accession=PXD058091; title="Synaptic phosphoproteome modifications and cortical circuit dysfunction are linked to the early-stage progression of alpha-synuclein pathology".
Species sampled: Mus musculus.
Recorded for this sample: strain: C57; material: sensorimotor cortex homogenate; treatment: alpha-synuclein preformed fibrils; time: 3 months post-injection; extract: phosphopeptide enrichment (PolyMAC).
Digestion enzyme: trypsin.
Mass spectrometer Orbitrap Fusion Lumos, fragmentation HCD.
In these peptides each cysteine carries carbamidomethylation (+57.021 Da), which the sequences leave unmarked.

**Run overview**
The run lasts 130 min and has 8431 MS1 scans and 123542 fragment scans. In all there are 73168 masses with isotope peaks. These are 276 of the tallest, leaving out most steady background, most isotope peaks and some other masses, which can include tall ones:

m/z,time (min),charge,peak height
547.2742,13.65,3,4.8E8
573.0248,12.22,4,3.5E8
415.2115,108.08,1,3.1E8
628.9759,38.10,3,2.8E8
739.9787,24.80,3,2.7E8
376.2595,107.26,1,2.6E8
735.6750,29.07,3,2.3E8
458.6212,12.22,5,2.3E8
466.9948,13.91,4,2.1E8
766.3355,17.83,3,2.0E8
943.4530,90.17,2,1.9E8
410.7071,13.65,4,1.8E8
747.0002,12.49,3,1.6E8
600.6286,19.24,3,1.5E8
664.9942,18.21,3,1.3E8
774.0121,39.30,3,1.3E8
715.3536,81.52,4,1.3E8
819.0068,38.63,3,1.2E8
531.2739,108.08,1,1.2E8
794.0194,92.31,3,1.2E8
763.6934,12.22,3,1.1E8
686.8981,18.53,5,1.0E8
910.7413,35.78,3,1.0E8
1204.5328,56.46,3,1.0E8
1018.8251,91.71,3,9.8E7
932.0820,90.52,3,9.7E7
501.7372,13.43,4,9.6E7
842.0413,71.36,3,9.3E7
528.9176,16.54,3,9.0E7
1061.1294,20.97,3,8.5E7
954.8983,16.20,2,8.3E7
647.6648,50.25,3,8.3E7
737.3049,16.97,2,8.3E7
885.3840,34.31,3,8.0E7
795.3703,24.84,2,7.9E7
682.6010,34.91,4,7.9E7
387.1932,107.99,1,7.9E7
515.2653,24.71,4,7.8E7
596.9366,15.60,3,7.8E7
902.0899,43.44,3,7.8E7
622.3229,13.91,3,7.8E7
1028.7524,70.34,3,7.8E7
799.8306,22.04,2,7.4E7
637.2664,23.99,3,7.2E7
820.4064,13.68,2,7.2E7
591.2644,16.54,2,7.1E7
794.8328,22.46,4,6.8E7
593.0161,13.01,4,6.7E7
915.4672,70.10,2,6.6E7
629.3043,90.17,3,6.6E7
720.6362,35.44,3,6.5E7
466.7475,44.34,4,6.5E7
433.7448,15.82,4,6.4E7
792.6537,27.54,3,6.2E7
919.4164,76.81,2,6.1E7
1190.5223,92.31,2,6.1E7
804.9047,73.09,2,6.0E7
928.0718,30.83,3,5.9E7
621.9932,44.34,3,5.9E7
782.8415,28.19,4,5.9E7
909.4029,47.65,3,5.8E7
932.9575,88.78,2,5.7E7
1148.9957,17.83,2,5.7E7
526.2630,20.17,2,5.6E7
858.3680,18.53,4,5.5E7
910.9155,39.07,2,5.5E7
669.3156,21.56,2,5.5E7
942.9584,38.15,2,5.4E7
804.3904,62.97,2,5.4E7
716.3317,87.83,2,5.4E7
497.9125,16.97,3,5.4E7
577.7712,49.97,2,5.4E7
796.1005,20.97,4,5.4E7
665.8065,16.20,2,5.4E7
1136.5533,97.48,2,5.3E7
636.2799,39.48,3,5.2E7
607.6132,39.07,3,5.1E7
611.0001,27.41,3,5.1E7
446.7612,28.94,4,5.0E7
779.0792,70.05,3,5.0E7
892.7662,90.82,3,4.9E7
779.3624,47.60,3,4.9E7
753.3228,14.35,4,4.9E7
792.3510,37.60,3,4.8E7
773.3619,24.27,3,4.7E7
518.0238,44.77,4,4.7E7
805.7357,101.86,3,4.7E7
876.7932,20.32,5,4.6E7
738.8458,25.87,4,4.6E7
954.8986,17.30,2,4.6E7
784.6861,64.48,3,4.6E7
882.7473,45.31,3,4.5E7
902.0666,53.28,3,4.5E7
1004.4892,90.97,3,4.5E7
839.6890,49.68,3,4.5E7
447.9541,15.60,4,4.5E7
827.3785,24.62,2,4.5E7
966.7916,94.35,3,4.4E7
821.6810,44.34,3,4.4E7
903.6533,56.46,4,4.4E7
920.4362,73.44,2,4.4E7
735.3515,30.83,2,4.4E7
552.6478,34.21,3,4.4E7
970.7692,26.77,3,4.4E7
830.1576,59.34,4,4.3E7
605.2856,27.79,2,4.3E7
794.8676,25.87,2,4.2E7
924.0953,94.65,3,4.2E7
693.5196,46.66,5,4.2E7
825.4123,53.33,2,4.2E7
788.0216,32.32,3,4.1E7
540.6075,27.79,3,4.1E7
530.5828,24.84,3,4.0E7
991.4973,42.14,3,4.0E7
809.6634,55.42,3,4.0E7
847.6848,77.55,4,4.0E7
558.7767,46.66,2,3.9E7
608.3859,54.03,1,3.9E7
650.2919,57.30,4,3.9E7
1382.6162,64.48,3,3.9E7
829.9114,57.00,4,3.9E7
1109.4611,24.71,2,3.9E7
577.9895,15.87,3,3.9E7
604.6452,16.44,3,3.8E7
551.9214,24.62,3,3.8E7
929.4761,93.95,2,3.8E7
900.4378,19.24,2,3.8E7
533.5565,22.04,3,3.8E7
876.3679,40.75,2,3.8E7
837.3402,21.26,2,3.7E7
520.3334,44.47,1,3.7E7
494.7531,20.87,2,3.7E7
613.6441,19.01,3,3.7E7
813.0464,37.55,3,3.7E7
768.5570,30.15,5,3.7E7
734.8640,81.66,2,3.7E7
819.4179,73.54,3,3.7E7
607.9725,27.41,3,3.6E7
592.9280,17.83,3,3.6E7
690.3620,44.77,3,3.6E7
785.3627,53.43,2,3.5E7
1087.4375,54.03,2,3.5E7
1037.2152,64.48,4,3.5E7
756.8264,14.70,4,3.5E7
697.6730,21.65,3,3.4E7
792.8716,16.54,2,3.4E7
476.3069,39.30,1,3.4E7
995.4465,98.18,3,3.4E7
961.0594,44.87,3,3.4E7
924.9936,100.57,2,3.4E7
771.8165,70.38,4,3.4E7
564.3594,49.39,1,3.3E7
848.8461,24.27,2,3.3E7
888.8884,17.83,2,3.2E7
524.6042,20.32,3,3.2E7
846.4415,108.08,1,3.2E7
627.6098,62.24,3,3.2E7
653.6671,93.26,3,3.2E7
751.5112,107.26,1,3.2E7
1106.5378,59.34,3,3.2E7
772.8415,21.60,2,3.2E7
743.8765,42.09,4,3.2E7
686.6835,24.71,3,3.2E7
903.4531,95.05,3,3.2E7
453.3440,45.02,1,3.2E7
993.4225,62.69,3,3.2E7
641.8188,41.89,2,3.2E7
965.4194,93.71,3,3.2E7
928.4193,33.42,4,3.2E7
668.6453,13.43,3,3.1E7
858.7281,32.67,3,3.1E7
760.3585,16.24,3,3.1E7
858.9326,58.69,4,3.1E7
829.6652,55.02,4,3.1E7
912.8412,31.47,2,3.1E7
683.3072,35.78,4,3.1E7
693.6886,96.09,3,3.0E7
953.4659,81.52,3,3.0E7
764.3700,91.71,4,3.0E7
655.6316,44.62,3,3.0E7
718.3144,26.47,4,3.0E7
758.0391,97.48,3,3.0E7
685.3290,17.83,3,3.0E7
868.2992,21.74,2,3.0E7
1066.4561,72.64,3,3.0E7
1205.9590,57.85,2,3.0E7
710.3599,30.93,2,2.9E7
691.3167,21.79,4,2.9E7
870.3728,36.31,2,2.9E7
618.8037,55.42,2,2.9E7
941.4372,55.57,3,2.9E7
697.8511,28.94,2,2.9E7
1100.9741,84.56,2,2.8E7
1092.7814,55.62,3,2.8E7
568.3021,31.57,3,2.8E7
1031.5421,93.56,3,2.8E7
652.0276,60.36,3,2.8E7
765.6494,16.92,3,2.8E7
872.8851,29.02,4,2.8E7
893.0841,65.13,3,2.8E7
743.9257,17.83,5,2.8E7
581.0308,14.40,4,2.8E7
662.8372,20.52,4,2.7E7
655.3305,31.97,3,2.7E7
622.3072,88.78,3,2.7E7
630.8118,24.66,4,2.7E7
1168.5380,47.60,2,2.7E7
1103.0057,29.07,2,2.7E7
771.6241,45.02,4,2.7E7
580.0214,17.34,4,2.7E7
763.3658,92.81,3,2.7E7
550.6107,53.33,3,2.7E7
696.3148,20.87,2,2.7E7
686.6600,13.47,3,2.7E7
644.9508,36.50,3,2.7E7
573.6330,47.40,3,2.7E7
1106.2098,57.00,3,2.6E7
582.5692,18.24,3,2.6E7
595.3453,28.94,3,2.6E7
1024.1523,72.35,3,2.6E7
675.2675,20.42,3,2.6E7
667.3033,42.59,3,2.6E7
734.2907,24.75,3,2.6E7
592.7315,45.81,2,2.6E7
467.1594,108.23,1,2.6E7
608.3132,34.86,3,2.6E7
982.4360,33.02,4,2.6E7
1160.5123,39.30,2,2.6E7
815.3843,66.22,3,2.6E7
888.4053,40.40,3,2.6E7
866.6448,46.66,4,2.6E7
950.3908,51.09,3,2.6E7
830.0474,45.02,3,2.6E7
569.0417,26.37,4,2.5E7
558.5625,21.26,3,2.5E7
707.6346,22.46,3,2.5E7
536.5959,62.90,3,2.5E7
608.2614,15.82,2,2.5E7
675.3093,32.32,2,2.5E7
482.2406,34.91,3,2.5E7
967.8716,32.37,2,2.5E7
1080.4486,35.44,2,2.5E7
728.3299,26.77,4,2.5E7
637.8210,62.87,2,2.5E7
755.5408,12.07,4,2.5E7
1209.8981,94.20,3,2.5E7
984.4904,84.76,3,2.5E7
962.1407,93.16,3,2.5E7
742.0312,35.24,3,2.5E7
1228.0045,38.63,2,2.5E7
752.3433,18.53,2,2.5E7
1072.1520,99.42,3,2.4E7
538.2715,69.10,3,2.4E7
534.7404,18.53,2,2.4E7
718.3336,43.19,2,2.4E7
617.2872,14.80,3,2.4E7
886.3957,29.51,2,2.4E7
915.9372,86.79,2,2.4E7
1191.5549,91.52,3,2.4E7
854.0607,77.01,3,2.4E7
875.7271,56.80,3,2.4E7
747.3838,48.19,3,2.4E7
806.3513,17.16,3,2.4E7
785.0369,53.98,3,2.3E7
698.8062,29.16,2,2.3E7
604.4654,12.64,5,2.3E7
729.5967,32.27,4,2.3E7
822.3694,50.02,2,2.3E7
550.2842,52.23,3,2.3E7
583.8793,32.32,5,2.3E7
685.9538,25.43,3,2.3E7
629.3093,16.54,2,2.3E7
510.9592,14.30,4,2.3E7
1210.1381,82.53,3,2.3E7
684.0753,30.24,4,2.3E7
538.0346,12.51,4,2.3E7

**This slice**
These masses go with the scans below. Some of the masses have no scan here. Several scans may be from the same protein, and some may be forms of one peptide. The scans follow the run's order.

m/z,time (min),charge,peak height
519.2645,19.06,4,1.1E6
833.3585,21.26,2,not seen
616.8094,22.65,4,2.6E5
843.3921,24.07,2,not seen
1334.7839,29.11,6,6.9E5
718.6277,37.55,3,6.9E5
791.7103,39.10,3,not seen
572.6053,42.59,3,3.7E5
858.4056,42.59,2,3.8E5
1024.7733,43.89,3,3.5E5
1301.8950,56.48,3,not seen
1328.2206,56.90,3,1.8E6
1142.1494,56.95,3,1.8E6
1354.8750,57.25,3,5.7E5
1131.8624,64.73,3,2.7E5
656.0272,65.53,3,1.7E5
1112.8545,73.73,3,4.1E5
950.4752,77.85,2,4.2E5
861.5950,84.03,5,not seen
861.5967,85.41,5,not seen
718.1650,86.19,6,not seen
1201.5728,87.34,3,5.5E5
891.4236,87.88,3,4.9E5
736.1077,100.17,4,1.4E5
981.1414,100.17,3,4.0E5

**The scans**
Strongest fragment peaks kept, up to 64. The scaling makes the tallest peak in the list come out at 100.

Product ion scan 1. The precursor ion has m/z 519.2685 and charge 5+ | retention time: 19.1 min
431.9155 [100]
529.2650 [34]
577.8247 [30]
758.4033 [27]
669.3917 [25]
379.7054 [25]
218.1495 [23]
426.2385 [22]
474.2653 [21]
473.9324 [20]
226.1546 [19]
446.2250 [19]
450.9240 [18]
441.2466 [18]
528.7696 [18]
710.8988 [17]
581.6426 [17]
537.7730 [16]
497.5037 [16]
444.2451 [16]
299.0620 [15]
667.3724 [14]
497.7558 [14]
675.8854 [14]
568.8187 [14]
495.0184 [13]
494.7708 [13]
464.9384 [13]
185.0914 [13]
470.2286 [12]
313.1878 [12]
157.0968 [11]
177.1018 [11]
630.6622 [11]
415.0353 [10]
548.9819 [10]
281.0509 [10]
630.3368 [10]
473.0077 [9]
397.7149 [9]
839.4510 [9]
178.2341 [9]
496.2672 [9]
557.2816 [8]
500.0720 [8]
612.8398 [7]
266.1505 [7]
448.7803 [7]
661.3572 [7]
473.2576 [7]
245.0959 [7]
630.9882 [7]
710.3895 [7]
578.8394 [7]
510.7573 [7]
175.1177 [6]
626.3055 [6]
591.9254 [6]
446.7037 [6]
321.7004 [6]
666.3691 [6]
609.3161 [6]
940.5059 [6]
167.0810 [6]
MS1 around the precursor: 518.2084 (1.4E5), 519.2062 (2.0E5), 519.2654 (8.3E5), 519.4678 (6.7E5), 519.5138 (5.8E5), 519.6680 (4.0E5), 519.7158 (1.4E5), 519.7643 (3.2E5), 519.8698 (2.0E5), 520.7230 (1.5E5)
Matched peaks:
y4: 446.2250
y6 +SK: 661.3572
y7 +P: 758.4033
y7(2+): 379.7054
y10(2+) +QST: 537.7730
b5(2+): 321.7004
y10-H2O(2+): 528.7696
y10-NH3(2+): 529.2650
b5-NH3(2+): 313.1878
b11-H3PO4(2+): 612.8398
b13-H3PO4(2+): 710.8988
Proposed peptides:
#1 KKEQKPFTPAS(ph)PVQSTPSKPSDK (prob. 45%)
#2 KKEQKPFT(ph)PASPVQSTPSKPSDK (prob. 45%)

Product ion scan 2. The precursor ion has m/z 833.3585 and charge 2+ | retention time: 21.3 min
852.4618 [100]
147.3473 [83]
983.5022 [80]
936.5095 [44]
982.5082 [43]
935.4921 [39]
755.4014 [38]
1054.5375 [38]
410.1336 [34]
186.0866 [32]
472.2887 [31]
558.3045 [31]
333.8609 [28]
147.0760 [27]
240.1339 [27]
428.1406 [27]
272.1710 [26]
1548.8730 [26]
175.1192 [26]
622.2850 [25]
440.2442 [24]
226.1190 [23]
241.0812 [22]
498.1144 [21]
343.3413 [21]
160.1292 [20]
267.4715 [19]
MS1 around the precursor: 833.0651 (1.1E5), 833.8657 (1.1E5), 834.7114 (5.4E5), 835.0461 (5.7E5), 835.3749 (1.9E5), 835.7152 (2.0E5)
Matched peaks:
y1 +R: 175.1192
y2 +P: 272.1710
y4 +TV: 472.2887
y7 +PGE: 755.4014
y8 +P: 852.4618
y9-H3PO4: 935.4921
Proposed peptides:
#1 SNDTSQT(ph)PPGETVPR (prob. 85%)

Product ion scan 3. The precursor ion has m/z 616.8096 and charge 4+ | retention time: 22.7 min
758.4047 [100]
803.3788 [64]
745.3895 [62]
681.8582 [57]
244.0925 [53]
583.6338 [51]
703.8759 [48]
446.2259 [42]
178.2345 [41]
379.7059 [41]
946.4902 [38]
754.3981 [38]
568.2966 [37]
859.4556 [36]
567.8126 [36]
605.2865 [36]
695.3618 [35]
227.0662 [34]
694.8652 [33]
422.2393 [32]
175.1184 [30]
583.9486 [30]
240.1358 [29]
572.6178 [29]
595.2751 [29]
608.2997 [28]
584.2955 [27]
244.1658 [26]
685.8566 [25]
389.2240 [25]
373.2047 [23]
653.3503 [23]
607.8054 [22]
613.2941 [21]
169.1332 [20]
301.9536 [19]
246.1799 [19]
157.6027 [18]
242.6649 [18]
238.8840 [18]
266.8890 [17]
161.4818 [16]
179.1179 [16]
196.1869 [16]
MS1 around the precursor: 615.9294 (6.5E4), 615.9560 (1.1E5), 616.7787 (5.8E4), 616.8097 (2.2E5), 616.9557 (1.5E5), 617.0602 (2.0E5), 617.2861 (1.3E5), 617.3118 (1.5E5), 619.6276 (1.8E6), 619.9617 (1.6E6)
Matched peaks:
y4: 446.2259
y15(2+): 803.3788
b6: 758.4047
b6(2+): 379.7059
b7 +T: 859.4556
b2-H2O: 240.1358
b14-H2O(2+): 754.3981
Proposed peptides:
#1 KEQKPFTPASPVQST(ph)PSKPSDK (prob. 30%)
#2 KEQKPFTPAS(ph)PVQSTPSKPSDK (prob. 15%)
#3 KEQKPFT(ph)PASPVQSTPSKPSDK (prob. 5%)

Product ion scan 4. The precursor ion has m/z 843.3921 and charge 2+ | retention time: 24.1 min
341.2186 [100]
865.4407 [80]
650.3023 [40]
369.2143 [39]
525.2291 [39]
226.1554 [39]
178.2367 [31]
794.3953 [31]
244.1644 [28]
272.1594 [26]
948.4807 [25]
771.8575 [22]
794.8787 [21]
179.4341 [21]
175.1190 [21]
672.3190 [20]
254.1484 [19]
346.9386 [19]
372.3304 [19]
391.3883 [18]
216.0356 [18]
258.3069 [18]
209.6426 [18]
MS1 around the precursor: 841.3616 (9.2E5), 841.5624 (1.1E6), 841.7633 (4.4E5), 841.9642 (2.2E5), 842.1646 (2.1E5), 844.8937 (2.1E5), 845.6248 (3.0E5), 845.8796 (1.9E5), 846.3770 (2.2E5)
Matched peaks:
y2 +PK: 244.1644
y3 +P: 341.2186
y6 +PY(ph)L: 794.3953
b3 +ALS: 272.1594
y2-H2O: 226.1554
b3-H2O: 254.1484
Proposed peptides:
#1 ALST(ph)WGPVPY(ph)LPPK (prob. 15%)
#2 ALS(ph)TWGPVPY(ph)LPPK (prob. 10%)
#3 ALS(ph)T(ph)WGPVPYLPPK (prob. 5%)

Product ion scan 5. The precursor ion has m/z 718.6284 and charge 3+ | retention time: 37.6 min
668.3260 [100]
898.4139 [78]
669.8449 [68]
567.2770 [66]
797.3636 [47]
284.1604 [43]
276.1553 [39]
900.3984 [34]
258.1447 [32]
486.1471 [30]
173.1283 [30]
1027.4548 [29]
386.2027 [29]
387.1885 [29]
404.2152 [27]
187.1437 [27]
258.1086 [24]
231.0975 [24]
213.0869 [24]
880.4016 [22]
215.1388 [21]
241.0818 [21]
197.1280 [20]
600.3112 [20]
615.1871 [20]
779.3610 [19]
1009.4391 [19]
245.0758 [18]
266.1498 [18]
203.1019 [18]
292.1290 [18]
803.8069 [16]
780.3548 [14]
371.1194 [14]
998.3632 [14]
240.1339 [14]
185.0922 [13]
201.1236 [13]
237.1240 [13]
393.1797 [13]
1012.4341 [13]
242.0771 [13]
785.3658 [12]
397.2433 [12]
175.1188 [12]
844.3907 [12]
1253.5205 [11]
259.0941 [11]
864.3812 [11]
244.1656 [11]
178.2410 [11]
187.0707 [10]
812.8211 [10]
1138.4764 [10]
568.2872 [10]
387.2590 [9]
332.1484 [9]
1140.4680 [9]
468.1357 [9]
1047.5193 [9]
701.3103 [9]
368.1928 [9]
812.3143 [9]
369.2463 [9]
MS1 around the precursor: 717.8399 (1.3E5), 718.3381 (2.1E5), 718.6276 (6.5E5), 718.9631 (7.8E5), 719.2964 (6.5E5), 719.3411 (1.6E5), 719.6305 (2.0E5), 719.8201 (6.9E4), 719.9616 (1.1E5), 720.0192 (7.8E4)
Matched peaks:
y2 +EK: 276.1553
y3 +Q: 404.2152
y4 +Y: 567.2770
y5 +T: 668.3260
y6 +E: 797.3636
y7 +T: 898.4139
y8 +E: 1027.4548
b2 +LT: 215.1388
b9: 998.3632
y2-H2O: 258.1447
y3-H2O: 386.2027
y3-NH3: 387.1885
y6-H2O: 779.3610
y7-H2O: 880.4016
y8-H2O: 1009.4391
y9-H2O: 1138.4764
y10-H2O: 1253.5205
b2-H2O: 197.1280
b3-H3PO4: 284.1604
b4-H3PO4: 397.2433
b8-H3PO4: 785.3658
b9-H3PO4: 900.3984
a2: 187.1437
ET-CO internal: 203.1019
ET-H2O internal: 213.0869
ET internal: 231.0975
EE-H2O internal: 241.0818
DE internal: 245.0758
QE internal: 258.1086
EE internal: 259.0941
YQ internal: 292.1290
TYQ internal: 393.1797
Proposed peptides:
#1 LTS(ph)IGSDEDEETETYQEK (prob. 60%)
#2 LTSIGS(ph)DEDEETETYQEK (prob. 30%)
#3 LT(ph)SIGSDEDEETETYQEK (prob. 5%)

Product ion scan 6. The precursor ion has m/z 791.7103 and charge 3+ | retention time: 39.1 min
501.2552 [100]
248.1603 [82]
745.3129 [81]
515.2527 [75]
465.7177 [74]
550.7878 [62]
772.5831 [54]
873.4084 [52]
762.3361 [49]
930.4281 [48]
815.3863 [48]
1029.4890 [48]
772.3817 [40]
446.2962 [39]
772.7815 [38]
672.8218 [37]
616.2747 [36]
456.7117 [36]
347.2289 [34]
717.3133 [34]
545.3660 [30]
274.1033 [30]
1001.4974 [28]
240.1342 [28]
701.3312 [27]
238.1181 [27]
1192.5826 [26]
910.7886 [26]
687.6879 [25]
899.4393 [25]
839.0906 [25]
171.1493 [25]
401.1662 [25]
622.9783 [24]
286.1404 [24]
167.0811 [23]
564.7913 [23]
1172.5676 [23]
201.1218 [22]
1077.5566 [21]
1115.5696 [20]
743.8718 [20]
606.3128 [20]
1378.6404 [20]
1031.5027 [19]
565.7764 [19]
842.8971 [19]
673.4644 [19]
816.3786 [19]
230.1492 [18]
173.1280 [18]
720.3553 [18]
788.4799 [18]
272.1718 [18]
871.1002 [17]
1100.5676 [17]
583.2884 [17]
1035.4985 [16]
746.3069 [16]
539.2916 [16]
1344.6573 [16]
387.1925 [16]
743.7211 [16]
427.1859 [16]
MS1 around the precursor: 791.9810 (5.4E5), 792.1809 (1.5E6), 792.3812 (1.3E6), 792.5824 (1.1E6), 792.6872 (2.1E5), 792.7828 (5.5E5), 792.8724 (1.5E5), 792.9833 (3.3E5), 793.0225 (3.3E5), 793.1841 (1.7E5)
Matched peaks:
y2 +PR: 272.1718
y3 +D: 387.1925
y11(2+): 616.2747
y12(2+) +L: 672.8218
b8: 873.4084
b9 +G: 930.4281
b9(2+): 465.7177
b12(2+) +PLA: 606.3128
b3-H2O: 240.1342
b9-H2O(2+): 456.7117
b15-H2O(2+): 743.8718
b20-H3PO4(2+): 1001.4974
a3: 230.1492
VEG internal: 286.1404
Proposed peptides:
#1 GSIYHSVEGPLAVHGEGIT(ph)DPR via the M+2 peak (prob. 40%)

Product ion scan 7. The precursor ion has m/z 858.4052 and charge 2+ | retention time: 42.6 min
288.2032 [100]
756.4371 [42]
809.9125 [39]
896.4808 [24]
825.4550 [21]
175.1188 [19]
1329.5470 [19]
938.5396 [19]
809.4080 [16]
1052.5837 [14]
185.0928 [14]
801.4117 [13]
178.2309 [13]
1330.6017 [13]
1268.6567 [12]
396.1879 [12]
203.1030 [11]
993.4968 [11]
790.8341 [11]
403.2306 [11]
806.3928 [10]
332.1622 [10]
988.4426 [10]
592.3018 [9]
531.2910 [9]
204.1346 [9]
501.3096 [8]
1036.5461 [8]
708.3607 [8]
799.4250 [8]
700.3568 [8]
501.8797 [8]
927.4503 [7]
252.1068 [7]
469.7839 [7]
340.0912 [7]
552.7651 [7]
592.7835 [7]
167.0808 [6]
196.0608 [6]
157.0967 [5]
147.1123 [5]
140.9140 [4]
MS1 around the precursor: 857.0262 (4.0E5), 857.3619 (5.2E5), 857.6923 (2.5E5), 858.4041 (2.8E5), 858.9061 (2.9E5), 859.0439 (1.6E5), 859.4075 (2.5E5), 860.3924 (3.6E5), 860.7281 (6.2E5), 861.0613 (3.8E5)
Matched peaks:
y1 +R: 175.1188
y2 +I: 288.2032
y3 +D: 403.2306
y4 +Q: 531.2910
y6 +PK: 756.4371
b2 +TT: 203.1030
y7-H3PO4: 825.4550
y8-H3PO4: 938.5396
y9-H3PO4: 1052.5837
y11-H3PO4: 1268.6567
b2-H2O: 185.0928
b3-H2O: 332.1622
Proposed peptides:
#1 TTFSENLS(ph)PKQDIR (prob. 99%)

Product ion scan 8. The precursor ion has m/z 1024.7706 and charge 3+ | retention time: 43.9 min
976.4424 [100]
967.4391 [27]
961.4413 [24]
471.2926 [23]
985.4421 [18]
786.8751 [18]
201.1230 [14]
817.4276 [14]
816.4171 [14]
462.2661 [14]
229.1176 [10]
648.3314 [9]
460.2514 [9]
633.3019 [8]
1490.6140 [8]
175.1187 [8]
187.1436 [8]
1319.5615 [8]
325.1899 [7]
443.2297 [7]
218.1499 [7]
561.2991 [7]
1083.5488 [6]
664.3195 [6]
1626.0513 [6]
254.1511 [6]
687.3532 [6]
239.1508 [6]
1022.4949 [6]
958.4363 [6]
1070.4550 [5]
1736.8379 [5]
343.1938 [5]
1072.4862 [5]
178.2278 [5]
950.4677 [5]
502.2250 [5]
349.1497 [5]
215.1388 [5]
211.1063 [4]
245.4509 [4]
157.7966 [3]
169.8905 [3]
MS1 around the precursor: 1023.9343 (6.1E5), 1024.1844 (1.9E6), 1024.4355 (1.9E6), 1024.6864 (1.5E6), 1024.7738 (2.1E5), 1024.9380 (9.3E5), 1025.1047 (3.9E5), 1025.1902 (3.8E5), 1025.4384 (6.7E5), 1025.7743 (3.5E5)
Matched peaks:
y1 +R: 175.1187
y4 +PST: 460.2514
y5 +T: 561.2991
y6 +S: 648.3314
y8 +PA: 816.4171
b2 +EV: 229.1176
y11-H3PO4: 1083.5488
b2-H2O: 211.1063
a2: 201.1230
y8 iso1: 817.4276
Proposed peptides:
#1 EVLGQQGYIGHGGDPSS(ph)EPTS(ph)PASTPSTR (prob. 35%)
#2 EVLGQQGYIGHGGDPS(ph)SEPTS(ph)PASTPSTR (prob. 20%)
#3 EVLGQQGY(ph)IGHGGDPSSEPTS(ph)PASTPSTR (prob. 15%)

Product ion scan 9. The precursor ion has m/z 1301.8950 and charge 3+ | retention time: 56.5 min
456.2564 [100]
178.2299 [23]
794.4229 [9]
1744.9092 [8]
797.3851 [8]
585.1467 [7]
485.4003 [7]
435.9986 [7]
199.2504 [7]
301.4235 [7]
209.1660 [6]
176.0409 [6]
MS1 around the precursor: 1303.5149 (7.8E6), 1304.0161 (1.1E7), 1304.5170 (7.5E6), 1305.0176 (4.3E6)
Matched peaks:
y4: 456.2564
y7 +PED: 797.3851
Proposed peptides:
#1 VVETQWDVSSAASPESPEECARPEEPAS(ph)PEDPPSR via the M+1 peak (prob. 30%)
#2 VVETQWDVSSAAS(ph)PESPEECARPEEPASPEDPPSR via the M+1 peak (prob. 10%)
#3 VVETQWDVSSAASPES(ph)PEECARPEEPASPEDPPSR via the M+1 peak (prob. 10%)

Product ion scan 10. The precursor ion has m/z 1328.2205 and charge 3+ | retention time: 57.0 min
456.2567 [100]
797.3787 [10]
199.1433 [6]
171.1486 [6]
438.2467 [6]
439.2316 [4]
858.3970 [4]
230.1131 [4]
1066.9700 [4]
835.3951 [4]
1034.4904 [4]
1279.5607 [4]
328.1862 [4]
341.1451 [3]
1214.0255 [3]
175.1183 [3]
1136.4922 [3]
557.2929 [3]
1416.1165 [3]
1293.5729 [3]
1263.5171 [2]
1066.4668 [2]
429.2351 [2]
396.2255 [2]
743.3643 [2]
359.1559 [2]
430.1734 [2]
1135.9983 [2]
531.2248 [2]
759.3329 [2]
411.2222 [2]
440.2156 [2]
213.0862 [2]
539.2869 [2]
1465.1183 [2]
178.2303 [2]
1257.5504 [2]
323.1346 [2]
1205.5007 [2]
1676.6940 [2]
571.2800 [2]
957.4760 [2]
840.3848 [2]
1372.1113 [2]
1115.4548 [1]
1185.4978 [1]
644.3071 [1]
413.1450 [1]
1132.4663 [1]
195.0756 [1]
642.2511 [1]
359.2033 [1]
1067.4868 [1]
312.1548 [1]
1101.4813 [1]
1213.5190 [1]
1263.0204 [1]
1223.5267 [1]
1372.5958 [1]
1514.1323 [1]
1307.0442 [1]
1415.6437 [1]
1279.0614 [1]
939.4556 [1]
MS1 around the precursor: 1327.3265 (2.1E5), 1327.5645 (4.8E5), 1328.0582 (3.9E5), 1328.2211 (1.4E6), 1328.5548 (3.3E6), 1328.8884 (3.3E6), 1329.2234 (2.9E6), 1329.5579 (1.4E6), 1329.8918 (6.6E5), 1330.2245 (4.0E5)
Matched peaks:
y1 +R: 175.1183
y3 +PS: 359.2033
y4 +P: 456.2567
y5 +D: 571.2800
y7 +PE: 797.3787
y10 +PAS(ph): 1132.4663
y19(2+): 1115.4548
b2 +VV: 199.1433
b3 +E: 328.1862
b4 +T: 429.2351
b5 +Q: 557.2929
b6 +W: 743.3643
b7 +D: 858.3970
b8 +V: 957.4760
y4-H2O: 438.2467
y4-NH3: 439.2316
y10-H3PO4: 1034.4904
y19-H3PO4(2+): 1066.4668
y22-H3PO4(2+): 1263.0204
y28-H3PO4(2+): 1514.1323
b4-H2O: 411.2222
b5-H2O: 539.2869
b7-H2O: 840.3848
b8-H2O: 939.4556
a2: 171.1486
DP internal: 213.0862
TQ internal: 230.1131
ETQ-H2O internal: 341.1451
ETQ internal: 359.1559
QWD internal: 430.1734
y19-H3PO4(2+) iso1: 1066.9700
y22-H3PO4(2+) iso1: 1263.5171
Proposed peptides:
#1 VVETQWDVSSAASPES(ph)PEECARPEEPAS(ph)PEDPPSR (prob. 65%)
#2 VVETQWDVSSAAS(ph)PESPEECARPEEPAS(ph)PEDPPSR (prob. 10%)
#3 VVETQWDVS(ph)SAASPESPEECARPEEPAS(ph)PEDPPSR (prob. 5%)
#4 VVETQWDVSS(ph)AASPESPEECARPEEPAS(ph)PEDPPSR (prob. 5%)

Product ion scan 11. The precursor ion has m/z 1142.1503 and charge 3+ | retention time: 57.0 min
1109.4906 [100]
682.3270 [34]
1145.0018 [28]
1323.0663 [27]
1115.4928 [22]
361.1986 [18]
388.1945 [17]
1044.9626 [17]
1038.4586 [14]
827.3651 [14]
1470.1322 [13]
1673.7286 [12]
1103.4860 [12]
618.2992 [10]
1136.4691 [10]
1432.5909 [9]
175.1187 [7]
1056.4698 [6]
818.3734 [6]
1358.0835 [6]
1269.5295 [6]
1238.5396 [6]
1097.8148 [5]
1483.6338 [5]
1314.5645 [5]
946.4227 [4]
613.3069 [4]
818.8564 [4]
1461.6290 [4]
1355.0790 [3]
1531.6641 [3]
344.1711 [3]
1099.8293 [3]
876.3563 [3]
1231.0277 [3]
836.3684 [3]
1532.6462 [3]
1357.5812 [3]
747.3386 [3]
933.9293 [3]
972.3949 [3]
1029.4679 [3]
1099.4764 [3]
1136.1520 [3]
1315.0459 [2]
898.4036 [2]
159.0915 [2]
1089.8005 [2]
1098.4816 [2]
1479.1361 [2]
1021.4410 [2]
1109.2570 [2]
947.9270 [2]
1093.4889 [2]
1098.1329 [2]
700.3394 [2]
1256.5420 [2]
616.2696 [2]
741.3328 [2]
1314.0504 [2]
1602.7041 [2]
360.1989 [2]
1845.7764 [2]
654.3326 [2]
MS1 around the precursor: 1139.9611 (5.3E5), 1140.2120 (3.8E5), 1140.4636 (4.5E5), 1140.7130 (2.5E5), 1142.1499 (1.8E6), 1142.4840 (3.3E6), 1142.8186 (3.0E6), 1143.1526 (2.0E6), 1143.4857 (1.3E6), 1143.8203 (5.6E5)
Matched peaks:
y1 +R: 175.1187
y2 +W: 361.1986
y5 +AGE: 618.2992
y6 +E: 747.3386
y7 +A: 818.3734
y8 +Q: 946.4227
y9 +Y: 1109.4906
y10 +C: 1269.5295
y11 +Y: 1432.5909
y12 +V: 1531.6641
y13 +A: 1602.7041
y14 +A: 1673.7286
y16 +GD: 1845.7764
y18(2+) +SR: 1044.9626
y20(2+) +AE: 1145.0018
y22(2+) +GD: 1231.0277
y24(2+) +PS: 1323.0663
b4: 388.1945
b6 +PQ: 613.3069
b17(2+): 876.3563
y2-NH3: 344.1711
y24-H2O(2+): 1314.0504
y24-NH3(2+): 1314.5645
y25-H3PO4(2+): 1357.5812
y27-H3PO4(2+): 1470.1322
b7-H3PO4: 682.3270
b11-H3PO4: 1038.4586
b13-H3PO4: 1238.5396
b15-H3PO4(2+): 741.3328
b17-H3PO4(2+): 827.3651
b19-H3PO4(2+): 898.4036
b20-H3PO4(2+): 947.9270
b21-H3PO4(2+): 1029.4679
b26-H3PO4(2+): 1355.0790
b29-H3PO4(2+): 1483.6338
a4: 360.1989
prec-H2O(3+): 1136.1520
prec-NH3(3+): 1136.4691
immonium W: 159.0915
y25-H3PO4(2+) iso1: 1358.0835
Proposed peptides:
#1 SGSRPQS(ph)PSGDAESRGDAAVYCYQAEAGEWR (prob. 80%)
#2 SGSRPQSPS(ph)GDAESRGDAAVYCYQAEAGEWR (prob. 15%)

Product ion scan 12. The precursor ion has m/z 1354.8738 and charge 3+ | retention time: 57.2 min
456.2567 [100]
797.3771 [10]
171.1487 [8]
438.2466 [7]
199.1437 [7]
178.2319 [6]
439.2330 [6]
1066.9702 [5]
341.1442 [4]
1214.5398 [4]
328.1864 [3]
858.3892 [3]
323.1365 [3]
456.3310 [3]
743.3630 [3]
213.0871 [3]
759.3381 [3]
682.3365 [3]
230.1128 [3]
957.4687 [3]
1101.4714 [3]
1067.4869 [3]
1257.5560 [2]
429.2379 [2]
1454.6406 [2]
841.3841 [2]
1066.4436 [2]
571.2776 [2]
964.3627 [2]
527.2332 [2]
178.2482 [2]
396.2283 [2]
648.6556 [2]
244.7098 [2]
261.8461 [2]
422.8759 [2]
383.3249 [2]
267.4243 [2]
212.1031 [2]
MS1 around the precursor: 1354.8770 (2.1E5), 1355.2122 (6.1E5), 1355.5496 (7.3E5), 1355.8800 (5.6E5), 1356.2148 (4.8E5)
Matched peaks:
y4: 456.2567
y5 +D: 571.2776
y7 +PE: 797.3771
y8 +S(ph): 964.3627
b2 +VV: 199.1437
b3 +E: 328.1864
b4 +T: 429.2379
b6 +QW: 743.3630
b7 +D: 858.3892
b8 +V: 957.4687
y4-H2O: 438.2466
y4-NH3: 439.2330
b7-NH3: 841.3841
a2: 171.1487
TQ-H2O internal: 212.1031
DP internal: 213.0871
TQ internal: 230.1128
Proposed peptides:
#1 VVETQWDVSSAAS(ph)PES(ph)PEECARPEEPAS(ph)PEDPPSR (prob. 35%)
#2 VVETQWDVSS(ph)AAS(ph)PESPEECARPEEPAS(ph)PEDPPSR (prob. 15%)
#3 VVETQWDVS(ph)SAAS(ph)PESPEECARPEEPAS(ph)PEDPPSR (prob. 10%)
#4 VVETQWDVSS(ph)AASPES(ph)PEECARPEEPAS(ph)PEDPPSR (prob. 10%)

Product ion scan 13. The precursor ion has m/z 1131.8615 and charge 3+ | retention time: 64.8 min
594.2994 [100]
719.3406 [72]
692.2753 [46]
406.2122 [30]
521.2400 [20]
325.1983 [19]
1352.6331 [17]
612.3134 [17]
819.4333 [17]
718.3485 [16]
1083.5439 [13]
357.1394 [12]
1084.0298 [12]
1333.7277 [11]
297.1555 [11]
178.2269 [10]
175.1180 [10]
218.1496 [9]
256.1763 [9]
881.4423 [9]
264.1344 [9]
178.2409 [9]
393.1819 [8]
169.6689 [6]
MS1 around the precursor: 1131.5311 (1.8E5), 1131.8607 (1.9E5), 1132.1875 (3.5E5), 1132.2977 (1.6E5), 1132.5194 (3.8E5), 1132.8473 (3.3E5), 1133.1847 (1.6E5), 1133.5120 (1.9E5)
Matched peaks:
y2 +AK: 218.1496
y4 +GM: 406.2122
y7 +PTN: 718.3485
b2 +RV: 256.1763
b6: 692.2753
b3-H3PO4: 325.1983
b6-H3PO4: 594.2994
PAQ internal: 297.1555
Proposed peptides:
#1 RVS(ph)GPDPKPGSNCSPAQSALSEVSSVPTNGMAK via the M+1 peak (prob. 40%)
#2 RVSGPDPKPGSNCS(ph)PAQSALSEVSSVPTN(deam)GMAK (prob. 15%)

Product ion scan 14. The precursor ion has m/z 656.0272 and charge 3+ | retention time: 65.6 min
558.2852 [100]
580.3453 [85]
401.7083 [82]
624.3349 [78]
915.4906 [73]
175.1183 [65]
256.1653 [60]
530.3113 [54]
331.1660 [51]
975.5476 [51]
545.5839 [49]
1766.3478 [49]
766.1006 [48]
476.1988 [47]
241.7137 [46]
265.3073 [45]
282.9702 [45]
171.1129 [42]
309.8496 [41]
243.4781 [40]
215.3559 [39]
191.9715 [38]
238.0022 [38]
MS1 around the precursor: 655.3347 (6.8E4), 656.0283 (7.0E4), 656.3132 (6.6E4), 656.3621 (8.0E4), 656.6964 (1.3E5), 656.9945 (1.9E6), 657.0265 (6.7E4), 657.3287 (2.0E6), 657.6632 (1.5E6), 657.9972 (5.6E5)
Matched peaks: -
Proposed peptides: unknown

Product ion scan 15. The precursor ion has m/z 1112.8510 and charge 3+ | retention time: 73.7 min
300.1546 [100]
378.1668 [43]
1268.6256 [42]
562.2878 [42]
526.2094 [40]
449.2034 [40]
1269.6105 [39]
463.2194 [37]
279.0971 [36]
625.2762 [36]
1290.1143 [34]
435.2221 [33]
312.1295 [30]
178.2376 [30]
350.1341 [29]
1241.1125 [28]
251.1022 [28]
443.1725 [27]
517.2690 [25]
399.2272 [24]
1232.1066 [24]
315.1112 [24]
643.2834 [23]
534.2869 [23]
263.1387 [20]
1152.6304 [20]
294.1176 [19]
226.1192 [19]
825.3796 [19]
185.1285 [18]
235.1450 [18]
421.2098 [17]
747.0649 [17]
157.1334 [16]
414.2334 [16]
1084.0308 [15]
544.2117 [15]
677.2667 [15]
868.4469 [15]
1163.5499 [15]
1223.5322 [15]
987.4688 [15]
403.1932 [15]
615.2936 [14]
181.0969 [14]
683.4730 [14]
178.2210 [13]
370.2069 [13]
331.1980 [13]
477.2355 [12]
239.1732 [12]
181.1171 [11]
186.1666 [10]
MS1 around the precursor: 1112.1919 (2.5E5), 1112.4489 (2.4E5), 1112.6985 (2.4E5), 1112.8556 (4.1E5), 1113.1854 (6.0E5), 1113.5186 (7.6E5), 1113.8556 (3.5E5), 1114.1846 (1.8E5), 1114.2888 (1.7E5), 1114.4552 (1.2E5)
Matched peaks:
y3 +SPK: 331.1980
y11: 1268.6256
b2 +LA: 185.1285
b3 +D: 300.1546
b4 +Y: 463.2194
b5 +V: 562.2878
y4-H3PO4: 414.2334
a2: 157.1334
a4: 435.2221
PGC internal: 315.1112
ADY internal: 350.1341
DYV internal: 378.1668
PGCQ internal: 443.1725
ADYV internal: 449.2034
DYVV internal: 477.2355
PGCQTV internal: 643.2834
Proposed peptides:
#1 LADYVVPGCQTVLS(ph)PTASEPDTTLTKT(ph)SPK (prob. 15%)
#2 LADYVVPGCQTVLS(ph)PTASEPDTTLTKTS(ph)PK (prob. 15%)
#3 LADYVVPGCQTVLSPTAS(ph)EPDTTLTKT(ph)SPK (prob. 5%)
#4 LADYVVPGCQTVLSPTAS(ph)EPDTTLTKTS(ph)PK (prob. 5%)

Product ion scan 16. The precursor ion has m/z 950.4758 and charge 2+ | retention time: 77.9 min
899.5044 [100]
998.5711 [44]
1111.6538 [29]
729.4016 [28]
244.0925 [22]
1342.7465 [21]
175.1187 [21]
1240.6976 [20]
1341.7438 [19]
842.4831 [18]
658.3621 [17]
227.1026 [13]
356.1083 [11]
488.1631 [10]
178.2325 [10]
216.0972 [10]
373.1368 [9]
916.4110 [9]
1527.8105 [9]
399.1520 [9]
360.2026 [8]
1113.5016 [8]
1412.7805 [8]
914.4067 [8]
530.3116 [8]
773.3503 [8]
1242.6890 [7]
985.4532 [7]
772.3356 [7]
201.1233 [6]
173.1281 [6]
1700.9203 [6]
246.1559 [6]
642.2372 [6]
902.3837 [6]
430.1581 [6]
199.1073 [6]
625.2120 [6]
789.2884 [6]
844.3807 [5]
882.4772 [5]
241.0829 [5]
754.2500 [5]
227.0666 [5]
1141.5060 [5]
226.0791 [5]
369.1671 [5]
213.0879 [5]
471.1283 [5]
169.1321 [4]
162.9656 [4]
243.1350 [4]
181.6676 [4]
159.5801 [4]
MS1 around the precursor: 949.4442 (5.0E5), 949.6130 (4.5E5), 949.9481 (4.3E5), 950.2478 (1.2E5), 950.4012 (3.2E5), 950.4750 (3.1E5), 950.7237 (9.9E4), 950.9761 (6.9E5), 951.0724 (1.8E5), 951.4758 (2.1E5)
Matched peaks:
y1 +R: 175.1187
y2 +A: 246.1559
y3 +N: 360.2026
y6 +QAV: 658.3621
y7 +A: 729.4016
y8 +L: 842.4831
y9 +G: 899.5044
y10 +V: 998.5711
y11 +L: 1111.6538
y12 +E: 1240.6976
y13 +T: 1341.7438
y14 +A: 1412.7805
y15 +D: 1527.8105
b2 +NE: 244.0925
b3 +E: 373.1368
b4 +D: 488.1631
b7 +ATE: 789.2884
y9-NH3: 882.4772
b2-H2O: 226.0791
b2-NH3: 227.0666
b3-NH3: 356.1083
b6-H2O: 642.2372
a2: 216.0972
EL internal: 243.1350
y13 iso1: 1342.7465
Proposed peptides:
#1 NEEDATELVGLAQAVNAR (prob. 99%)

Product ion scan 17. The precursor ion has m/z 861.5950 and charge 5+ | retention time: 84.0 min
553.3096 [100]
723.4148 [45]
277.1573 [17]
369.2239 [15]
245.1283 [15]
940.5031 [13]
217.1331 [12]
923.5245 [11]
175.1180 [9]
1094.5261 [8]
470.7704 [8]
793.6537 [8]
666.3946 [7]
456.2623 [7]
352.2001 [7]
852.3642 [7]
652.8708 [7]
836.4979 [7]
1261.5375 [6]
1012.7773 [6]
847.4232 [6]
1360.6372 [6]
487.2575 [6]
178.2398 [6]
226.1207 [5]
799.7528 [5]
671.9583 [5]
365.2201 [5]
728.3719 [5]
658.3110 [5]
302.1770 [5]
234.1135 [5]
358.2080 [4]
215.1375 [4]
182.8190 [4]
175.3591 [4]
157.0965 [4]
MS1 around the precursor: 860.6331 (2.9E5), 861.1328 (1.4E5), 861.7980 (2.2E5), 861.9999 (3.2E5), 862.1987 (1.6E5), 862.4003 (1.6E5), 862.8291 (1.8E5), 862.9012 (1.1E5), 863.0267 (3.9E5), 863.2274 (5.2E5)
Matched peaks:
y1 +R: 175.1180
y3 +PP: 369.2239
y4 +S: 456.2623
y5 +P: 553.3096
y5(2+): 277.1573
y6 +L: 666.3946
y7 +G: 723.4148
y8 +L: 836.4979
y9 +S: 923.5245
y22(3+): 799.7528
y3-NH3: 352.2001
PF-CO internal: 217.1331
PQ internal: 226.1207
PF internal: 245.1283
PFLE internal: 487.2575
Proposed peptides:
#1 GSLDS(ph)DNDDEKDPQHSSNATHHADKIPFLESLGLPSPPR (prob. 15%)
#2 GSLDSDNDDEKDPQHS(ph)SNATHHADKIPFLESLGLPSPPR (prob. 15%)
#3 GSLDSDNDDEKDPQHSS(ph)NATHHADKIPFLESLGLPSPPR (prob. 10%)
#4 GS(ph)LDSDNDDEKDPQHSSNATHHADKIPFLESLGLPSPPR (prob. 10%)

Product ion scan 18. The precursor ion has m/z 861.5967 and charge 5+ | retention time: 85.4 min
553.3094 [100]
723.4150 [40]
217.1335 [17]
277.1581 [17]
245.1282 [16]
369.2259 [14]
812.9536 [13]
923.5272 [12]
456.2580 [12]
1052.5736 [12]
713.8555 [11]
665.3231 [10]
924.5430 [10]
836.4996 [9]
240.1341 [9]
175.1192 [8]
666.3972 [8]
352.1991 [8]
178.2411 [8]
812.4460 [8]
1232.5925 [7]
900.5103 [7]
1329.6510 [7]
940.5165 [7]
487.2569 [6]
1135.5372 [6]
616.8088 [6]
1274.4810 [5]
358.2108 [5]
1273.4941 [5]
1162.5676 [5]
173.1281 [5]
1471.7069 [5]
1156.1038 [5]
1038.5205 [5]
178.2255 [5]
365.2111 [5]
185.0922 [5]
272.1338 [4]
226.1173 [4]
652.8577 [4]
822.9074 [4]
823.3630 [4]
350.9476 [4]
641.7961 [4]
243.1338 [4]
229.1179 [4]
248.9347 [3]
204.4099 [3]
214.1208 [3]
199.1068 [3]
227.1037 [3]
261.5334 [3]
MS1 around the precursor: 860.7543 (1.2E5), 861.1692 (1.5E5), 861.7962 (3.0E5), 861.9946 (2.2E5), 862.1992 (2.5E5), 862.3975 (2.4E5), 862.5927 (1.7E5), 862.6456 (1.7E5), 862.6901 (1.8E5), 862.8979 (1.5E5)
Matched peaks:
y1 +R: 175.1192
y3 +PP: 369.2259
y4 +S: 456.2580
y5 +P: 553.3094
y5(2+): 277.1581
y6 +L: 666.3972
y7 +G: 723.4150
y8 +L: 836.4996
y9 +S: 923.5272
y10 +E: 1052.5736
y3-NH3: 352.1991
b3-H3PO4: 240.1341
PS internal: 185.0922
PF-CO internal: 217.1335
PQ internal: 226.1173
LD internal: 229.1179
LE internal: 243.1338
PF internal: 245.1282
IPF internal: 358.2108
PFLE internal: 487.2569
Proposed peptides:
#1 GS(ph)LDSDNDDEKDPQHSSNATHHADKIPFLESLGLPSPPR (prob. 20%)
#2 GSLDSDNDDEKDPQHS(ph)SNATHHADKIPFLESLGLPSPPR (prob. 20%)
#3 GSLDSDNDDEKDPQHSS(ph)NATHHADKIPFLESLGLPSPPR (prob. 20%)
#4 GSLDS(ph)DNDDEKDPQHSSNATHHADKIPFLESLGLPSPPR (prob. 20%)

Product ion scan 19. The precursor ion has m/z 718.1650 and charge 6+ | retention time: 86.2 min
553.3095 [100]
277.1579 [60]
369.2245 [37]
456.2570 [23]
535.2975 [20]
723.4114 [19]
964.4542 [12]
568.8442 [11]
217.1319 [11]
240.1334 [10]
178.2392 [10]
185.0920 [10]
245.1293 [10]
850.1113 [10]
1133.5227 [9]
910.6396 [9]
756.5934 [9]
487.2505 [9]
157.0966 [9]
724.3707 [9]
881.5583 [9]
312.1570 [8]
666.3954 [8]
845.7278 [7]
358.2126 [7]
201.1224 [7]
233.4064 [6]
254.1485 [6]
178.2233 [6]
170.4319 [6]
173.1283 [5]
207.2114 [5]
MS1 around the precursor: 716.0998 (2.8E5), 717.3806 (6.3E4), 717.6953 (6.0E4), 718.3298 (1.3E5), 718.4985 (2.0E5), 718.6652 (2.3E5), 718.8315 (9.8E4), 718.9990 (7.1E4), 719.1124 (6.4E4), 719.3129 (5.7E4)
Matched peaks:
y3 +PPR: 369.2245
y4 +S: 456.2570
y5 +P: 553.3095
y5(2+): 277.1579
y6 +L: 666.3954
y7 +G: 723.4114
y5-H2O: 535.2975
b3-H2O: 240.1334
PS-CO internal: 157.0966
SL-CO internal: 173.1283
PS internal: 185.0920
SL internal: 201.1224
PF-CO internal: 217.1319
PF internal: 245.1293
IPF internal: 358.2126
Proposed peptides:
#1 GSLDSDNDDEKDPQHSSNATHHADKIPFLES(ph)LGLPSPPR (prob. 35%)
#2 GSLDSDNDDEKDPQHS(ph)SNATHHADKIPFLESLGLPSPPR (prob. 5%)
#3 GSLDSDNDDEKDPQHSS(ph)NATHHADKIPFLESLGLPSPPR (prob. 5%)
#4 GS(ph)LDSDNDDEKDPQHSSNATHHADKIPFLESLGLPSPPR (prob. 5%)

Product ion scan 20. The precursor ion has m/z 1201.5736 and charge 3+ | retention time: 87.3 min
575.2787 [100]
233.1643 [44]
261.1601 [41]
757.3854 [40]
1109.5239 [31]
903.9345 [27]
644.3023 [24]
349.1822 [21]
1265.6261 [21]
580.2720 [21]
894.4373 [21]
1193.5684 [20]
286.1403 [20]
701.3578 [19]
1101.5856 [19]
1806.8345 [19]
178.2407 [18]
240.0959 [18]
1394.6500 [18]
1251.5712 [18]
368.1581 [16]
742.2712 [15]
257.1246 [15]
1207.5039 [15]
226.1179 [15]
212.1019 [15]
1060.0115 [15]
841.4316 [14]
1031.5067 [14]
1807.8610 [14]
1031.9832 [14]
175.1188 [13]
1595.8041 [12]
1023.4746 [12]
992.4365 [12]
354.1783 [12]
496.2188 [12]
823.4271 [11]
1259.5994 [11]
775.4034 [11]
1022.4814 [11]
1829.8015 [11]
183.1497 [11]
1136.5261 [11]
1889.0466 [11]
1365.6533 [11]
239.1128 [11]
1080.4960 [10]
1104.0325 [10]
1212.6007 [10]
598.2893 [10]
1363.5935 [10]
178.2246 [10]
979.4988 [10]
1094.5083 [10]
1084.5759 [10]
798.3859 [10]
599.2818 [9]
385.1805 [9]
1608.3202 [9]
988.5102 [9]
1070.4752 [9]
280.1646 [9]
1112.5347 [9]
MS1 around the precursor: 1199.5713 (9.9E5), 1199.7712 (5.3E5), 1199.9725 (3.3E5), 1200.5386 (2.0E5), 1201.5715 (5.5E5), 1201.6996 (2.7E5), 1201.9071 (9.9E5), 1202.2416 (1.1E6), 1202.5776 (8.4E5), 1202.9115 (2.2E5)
Matched peaks:
y1 +R: 175.1188
y3 +SS: 349.1822
y5 +PE: 575.2787
y6 +S(ph): 742.2712
y8 +HL: 992.4365
y10 +SQ: 1207.5039
y12 +GV: 1363.5935
y20(2+): 1080.4960
y24(2+): 1251.5712
b2 +LF: 261.1601
b7: 775.4034
b9 +VN: 988.5102
b10 +L: 1101.5856
y6-H3PO4: 644.3023
y8-H3PO4: 894.4373
y9-H3PO4: 1022.4814
y10-H3PO4: 1109.5239
y12-H3PO4: 1265.6261
y13-H3PO4: 1394.6500
y17-H3PO4: 1806.8345
y17-H3PO4(2+): 903.9345
y20-H3PO4(2+): 1031.5067
y21-H3PO4(2+): 1060.0115
b7-H2O: 757.3854
b10-NH3: 1084.5759
b27-H2O(2+): 1365.6533
a2: 233.1643
GPG internal: 212.1019
LGD internal: 286.1403
Proposed peptides:
#1 LFLGDQTVNLPTSGPGTPDSIEGVSQHLS(ph)PESSR (prob. 90%)

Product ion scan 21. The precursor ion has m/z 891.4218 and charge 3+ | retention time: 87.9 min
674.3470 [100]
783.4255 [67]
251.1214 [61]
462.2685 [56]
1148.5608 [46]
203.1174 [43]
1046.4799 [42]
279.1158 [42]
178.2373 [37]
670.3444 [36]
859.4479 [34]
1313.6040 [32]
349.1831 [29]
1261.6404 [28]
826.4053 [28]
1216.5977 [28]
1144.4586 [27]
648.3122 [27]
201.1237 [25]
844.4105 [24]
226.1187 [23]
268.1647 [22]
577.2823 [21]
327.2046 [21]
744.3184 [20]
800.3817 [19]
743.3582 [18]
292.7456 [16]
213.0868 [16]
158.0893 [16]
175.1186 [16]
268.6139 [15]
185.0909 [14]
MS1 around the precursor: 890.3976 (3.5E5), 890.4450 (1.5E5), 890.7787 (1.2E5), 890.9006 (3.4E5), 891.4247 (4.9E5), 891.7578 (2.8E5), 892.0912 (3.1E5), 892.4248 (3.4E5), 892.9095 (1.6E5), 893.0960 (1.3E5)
Matched peaks:
y1 +R: 175.1186
y3 +SS: 349.1831
y4 +L: 462.2685
y6 +PD: 674.3470
y10: 1144.4586
b2 +FM: 279.1158
b10: 1148.5608
b11 +I: 1261.6404
y1-NH3: 158.0893
y7-H3PO4: 743.3582
y8-H3PO4: 844.4105
y10-H3PO4: 1046.4799
y12-H3PO4: 1216.5977
a2: 251.1214
PD-CO internal: 185.0909
VT internal: 201.1237
PD internal: 213.0868
IPG internal: 268.1647
PTK internal: 327.2046
PTKIDD internal: 670.3444
Proposed peptides:
#1 FMVTPTKIDDIPGLSDTS(ph)PDLSSR (prob. 85%)

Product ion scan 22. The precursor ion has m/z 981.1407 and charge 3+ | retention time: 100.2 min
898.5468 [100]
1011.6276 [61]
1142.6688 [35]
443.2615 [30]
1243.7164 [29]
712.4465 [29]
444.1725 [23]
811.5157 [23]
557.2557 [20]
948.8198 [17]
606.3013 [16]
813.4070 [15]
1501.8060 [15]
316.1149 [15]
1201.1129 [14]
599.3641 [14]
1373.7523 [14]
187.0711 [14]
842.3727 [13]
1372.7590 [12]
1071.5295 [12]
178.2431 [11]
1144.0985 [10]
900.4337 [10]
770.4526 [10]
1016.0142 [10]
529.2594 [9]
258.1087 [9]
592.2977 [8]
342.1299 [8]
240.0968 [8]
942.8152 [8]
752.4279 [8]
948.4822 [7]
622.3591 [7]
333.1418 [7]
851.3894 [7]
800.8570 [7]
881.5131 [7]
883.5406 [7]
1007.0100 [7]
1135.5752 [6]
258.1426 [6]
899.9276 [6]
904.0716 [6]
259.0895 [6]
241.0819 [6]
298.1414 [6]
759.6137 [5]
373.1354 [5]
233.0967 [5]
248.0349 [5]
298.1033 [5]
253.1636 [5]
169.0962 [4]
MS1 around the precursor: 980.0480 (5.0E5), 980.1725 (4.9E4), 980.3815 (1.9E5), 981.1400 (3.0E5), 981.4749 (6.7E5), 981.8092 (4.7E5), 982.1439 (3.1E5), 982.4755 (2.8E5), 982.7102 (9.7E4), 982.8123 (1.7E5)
Matched peaks:
y4: 443.2615
y5 +R: 599.3641
y6 +L: 712.4465
y7 +V: 811.5157
y8 +S: 898.5468
y9 +L: 1011.6276
y10 +M: 1142.6688
y11 +T: 1243.7164
y11(2+): 622.3591
y12 +E: 1372.7590
y13 +E: 1501.8060
b2 +AD: 187.0711
b3 +E: 316.1149
b4 +Q: 444.1725
b5 +L: 557.2557
b7 +KQ: 813.4070
b8 +S: 900.4337
y2-NH3: 258.1426
y8-NH3: 881.5131
y18-H3PO4(2+): 1016.0142
y20-H3PO4(2+): 1144.0985
b3-H2O: 298.1033
b11-H3PO4(2+): 606.3013
b14-H3PO4(2+): 800.8570
b15-H3PO4(2+): 851.3894
a5: 529.2594
prec-H3PO4(3+): 948.4822
PA internal: 169.0962
TM internal: 233.0967
EQ-H2O internal: 240.0968
EQ internal: 258.1087
DEQ internal: 373.1354
prec-H3PO4(3+) iso1: 948.8198
y12 iso1: 1373.7523
Proposed peptides:
#1 ADEQLKQSLS(ph)EMEETMLSVLRPAQK (prob. 85%)
#2 ADEQLKQS(ph)LSEMEETMLSVLRPAQK (prob. 15%)

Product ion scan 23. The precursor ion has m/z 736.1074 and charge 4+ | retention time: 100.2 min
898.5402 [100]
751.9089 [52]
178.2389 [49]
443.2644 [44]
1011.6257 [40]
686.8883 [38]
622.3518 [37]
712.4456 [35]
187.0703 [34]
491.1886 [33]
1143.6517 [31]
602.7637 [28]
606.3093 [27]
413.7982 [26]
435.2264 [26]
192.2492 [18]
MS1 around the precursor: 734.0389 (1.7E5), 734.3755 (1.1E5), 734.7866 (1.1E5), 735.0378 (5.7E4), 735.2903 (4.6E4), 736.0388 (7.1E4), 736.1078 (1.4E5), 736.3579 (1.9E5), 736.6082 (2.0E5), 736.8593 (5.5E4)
Matched peaks:
y4: 443.2644
y6 +LR: 712.4456
y8 +SV: 898.5402
y9 +L: 1011.6257
y11(2+) +TM: 622.3518
y12(2+) +E: 686.8883
b2 +AD: 187.0703
b11-H3PO4(2+): 606.3093
Proposed peptides:
#1 ADEQLKQSLS(ph)EMEETMLSVLRPAQK (prob. 45%)
#2 ADEQLKQS(ph)LSEMEETMLSVLRPAQK (prob. 45%)

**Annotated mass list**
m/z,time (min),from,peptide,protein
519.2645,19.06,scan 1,KKEQKPFTPAS(ph)PVQSTPSKPSDK (site uncertain),Cast
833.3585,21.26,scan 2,SNDTSQT(ph)PPGETVPR,Cast
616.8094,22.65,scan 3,KEQKPFTPASPVQST(ph)PSKPSDK (only a guess),"Cast, if the peptide is right"
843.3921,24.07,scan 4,ALST(ph)WGPVPY(ph)LPPK (only a guess),"Bltp1, if the peptide is right"
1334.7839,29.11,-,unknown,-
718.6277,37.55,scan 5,LTS(ph)IGSDEDEETETYQEK (site uncertain),Slc12a6
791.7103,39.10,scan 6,GSIYHSVEGPLAVHGEGIT(ph)DPR via the M+2 peak (only a guess),"Bltp1, if the peptide is right"
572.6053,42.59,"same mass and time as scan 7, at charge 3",TTFSENLS(ph)PKQDIR,Bltp1
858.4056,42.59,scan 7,TTFSENLS(ph)PKQDIR,Bltp1
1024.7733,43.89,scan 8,EVLGQQGYIGHGGDPSS(ph)EPTS(ph)PASTPSTR (only a guess),"Trim46, if the peptide is right"
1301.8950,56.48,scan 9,VVETQWDVSSAASPESPEECARPEEPAS(ph)PEDPPSR via the M+1 peak (only a guess),"Kbtbd11, if the peptide is right"
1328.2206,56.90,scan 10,VVETQWDVSSAASPES(ph)PEECARPEEPAS(ph)PEDPPSR (site uncertain),Kbtbd11
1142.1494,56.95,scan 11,SGSRPQS(ph)PSGDAESRGDAAVYCYQAEAGEWR (site uncertain),Kbtbd11
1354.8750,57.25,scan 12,VVETQWDVSSAAS(ph)PES(ph)PEECARPEEPAS(ph)PEDPPSR (only a guess),"Kbtbd11, if the peptide is right"
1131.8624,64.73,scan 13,RVS(ph)GPDPKPGSNCSPAQSALSEVSSVPTNGMAK via the M+1 peak (only a guess),"Uba1, if the peptide is right"
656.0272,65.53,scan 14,unknown,-
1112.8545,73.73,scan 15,LADYVVPGCQTVLS(ph)PTASEPDTTLTKT(ph)SPK (only a guess),"Hectd4, if the peptide is right"
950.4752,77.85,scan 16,NEEDATELVGLAQAVNAR,Uba1
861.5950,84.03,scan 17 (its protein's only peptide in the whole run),GSLDS(ph)DNDDEKDPQHSSNATHHADKIPFLESLGLPSPPR (only a guess),"Slc4a4, if the peptide is right (rests on one peptide)"
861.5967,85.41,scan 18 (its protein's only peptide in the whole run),GS(ph)LDSDNDDEKDPQHSSNATHHADKIPFLESLGLPSPPR (only a guess),"Slc4a4, if the peptide is right (rests on one peptide)"
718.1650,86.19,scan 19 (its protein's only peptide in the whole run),GSLDSDNDDEKDPQHSSNATHHADKIPFLES(ph)LGLPSPPR (only a guess),"Slc4a4, if the peptide is right (rests on one peptide)"
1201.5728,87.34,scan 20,LFLGDQTVNLPTSGPGTPDSIEGVSQHLS(ph)PESSR,Bltp1
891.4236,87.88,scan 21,FMVTPTKIDDIPGLSDTS(ph)PDLSSR,Slc12a6
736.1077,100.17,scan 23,ADEQLKQSLS(ph)EMEETMLSVLRPAQK (site uncertain),Bltp1
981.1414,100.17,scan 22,ADEQLKQSLS(ph)EMEETMLSVLRPAQK (site uncertain),Bltp1

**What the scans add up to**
- Scans 1 and 2: 2 peptides of Calpastatin (Cast, P51125). These scans cover residues 209-231 and 473-487 of its 788 residues. Scan 3 may belong here too.
- Scans 5 and 21: 2 peptides of Solute carrier family 12 member 6 (Slc12a6, Q924N4). These scans cover residues 15-38 and 1027-1044 of its 1150 residues.
- Scans 7, 20, 22 and 23: 3 peptides of Bridge-like lipid transfer protein family member 1 (Bltp1, A2AAE1). These scans cover residues 672-696, 1674-1687 and 4280-4313 of its 5005 residues. Scans 4 and 6 may belong here too.
- Scans 10 and 11: 2 peptides of Kelch repeat and BTB domain-containing protein 11 (Kbtbd11, Q8BNW9). These scans cover residues 80-114 and 314-344 of its 633 residues. Scans 9 and 12 may belong here too.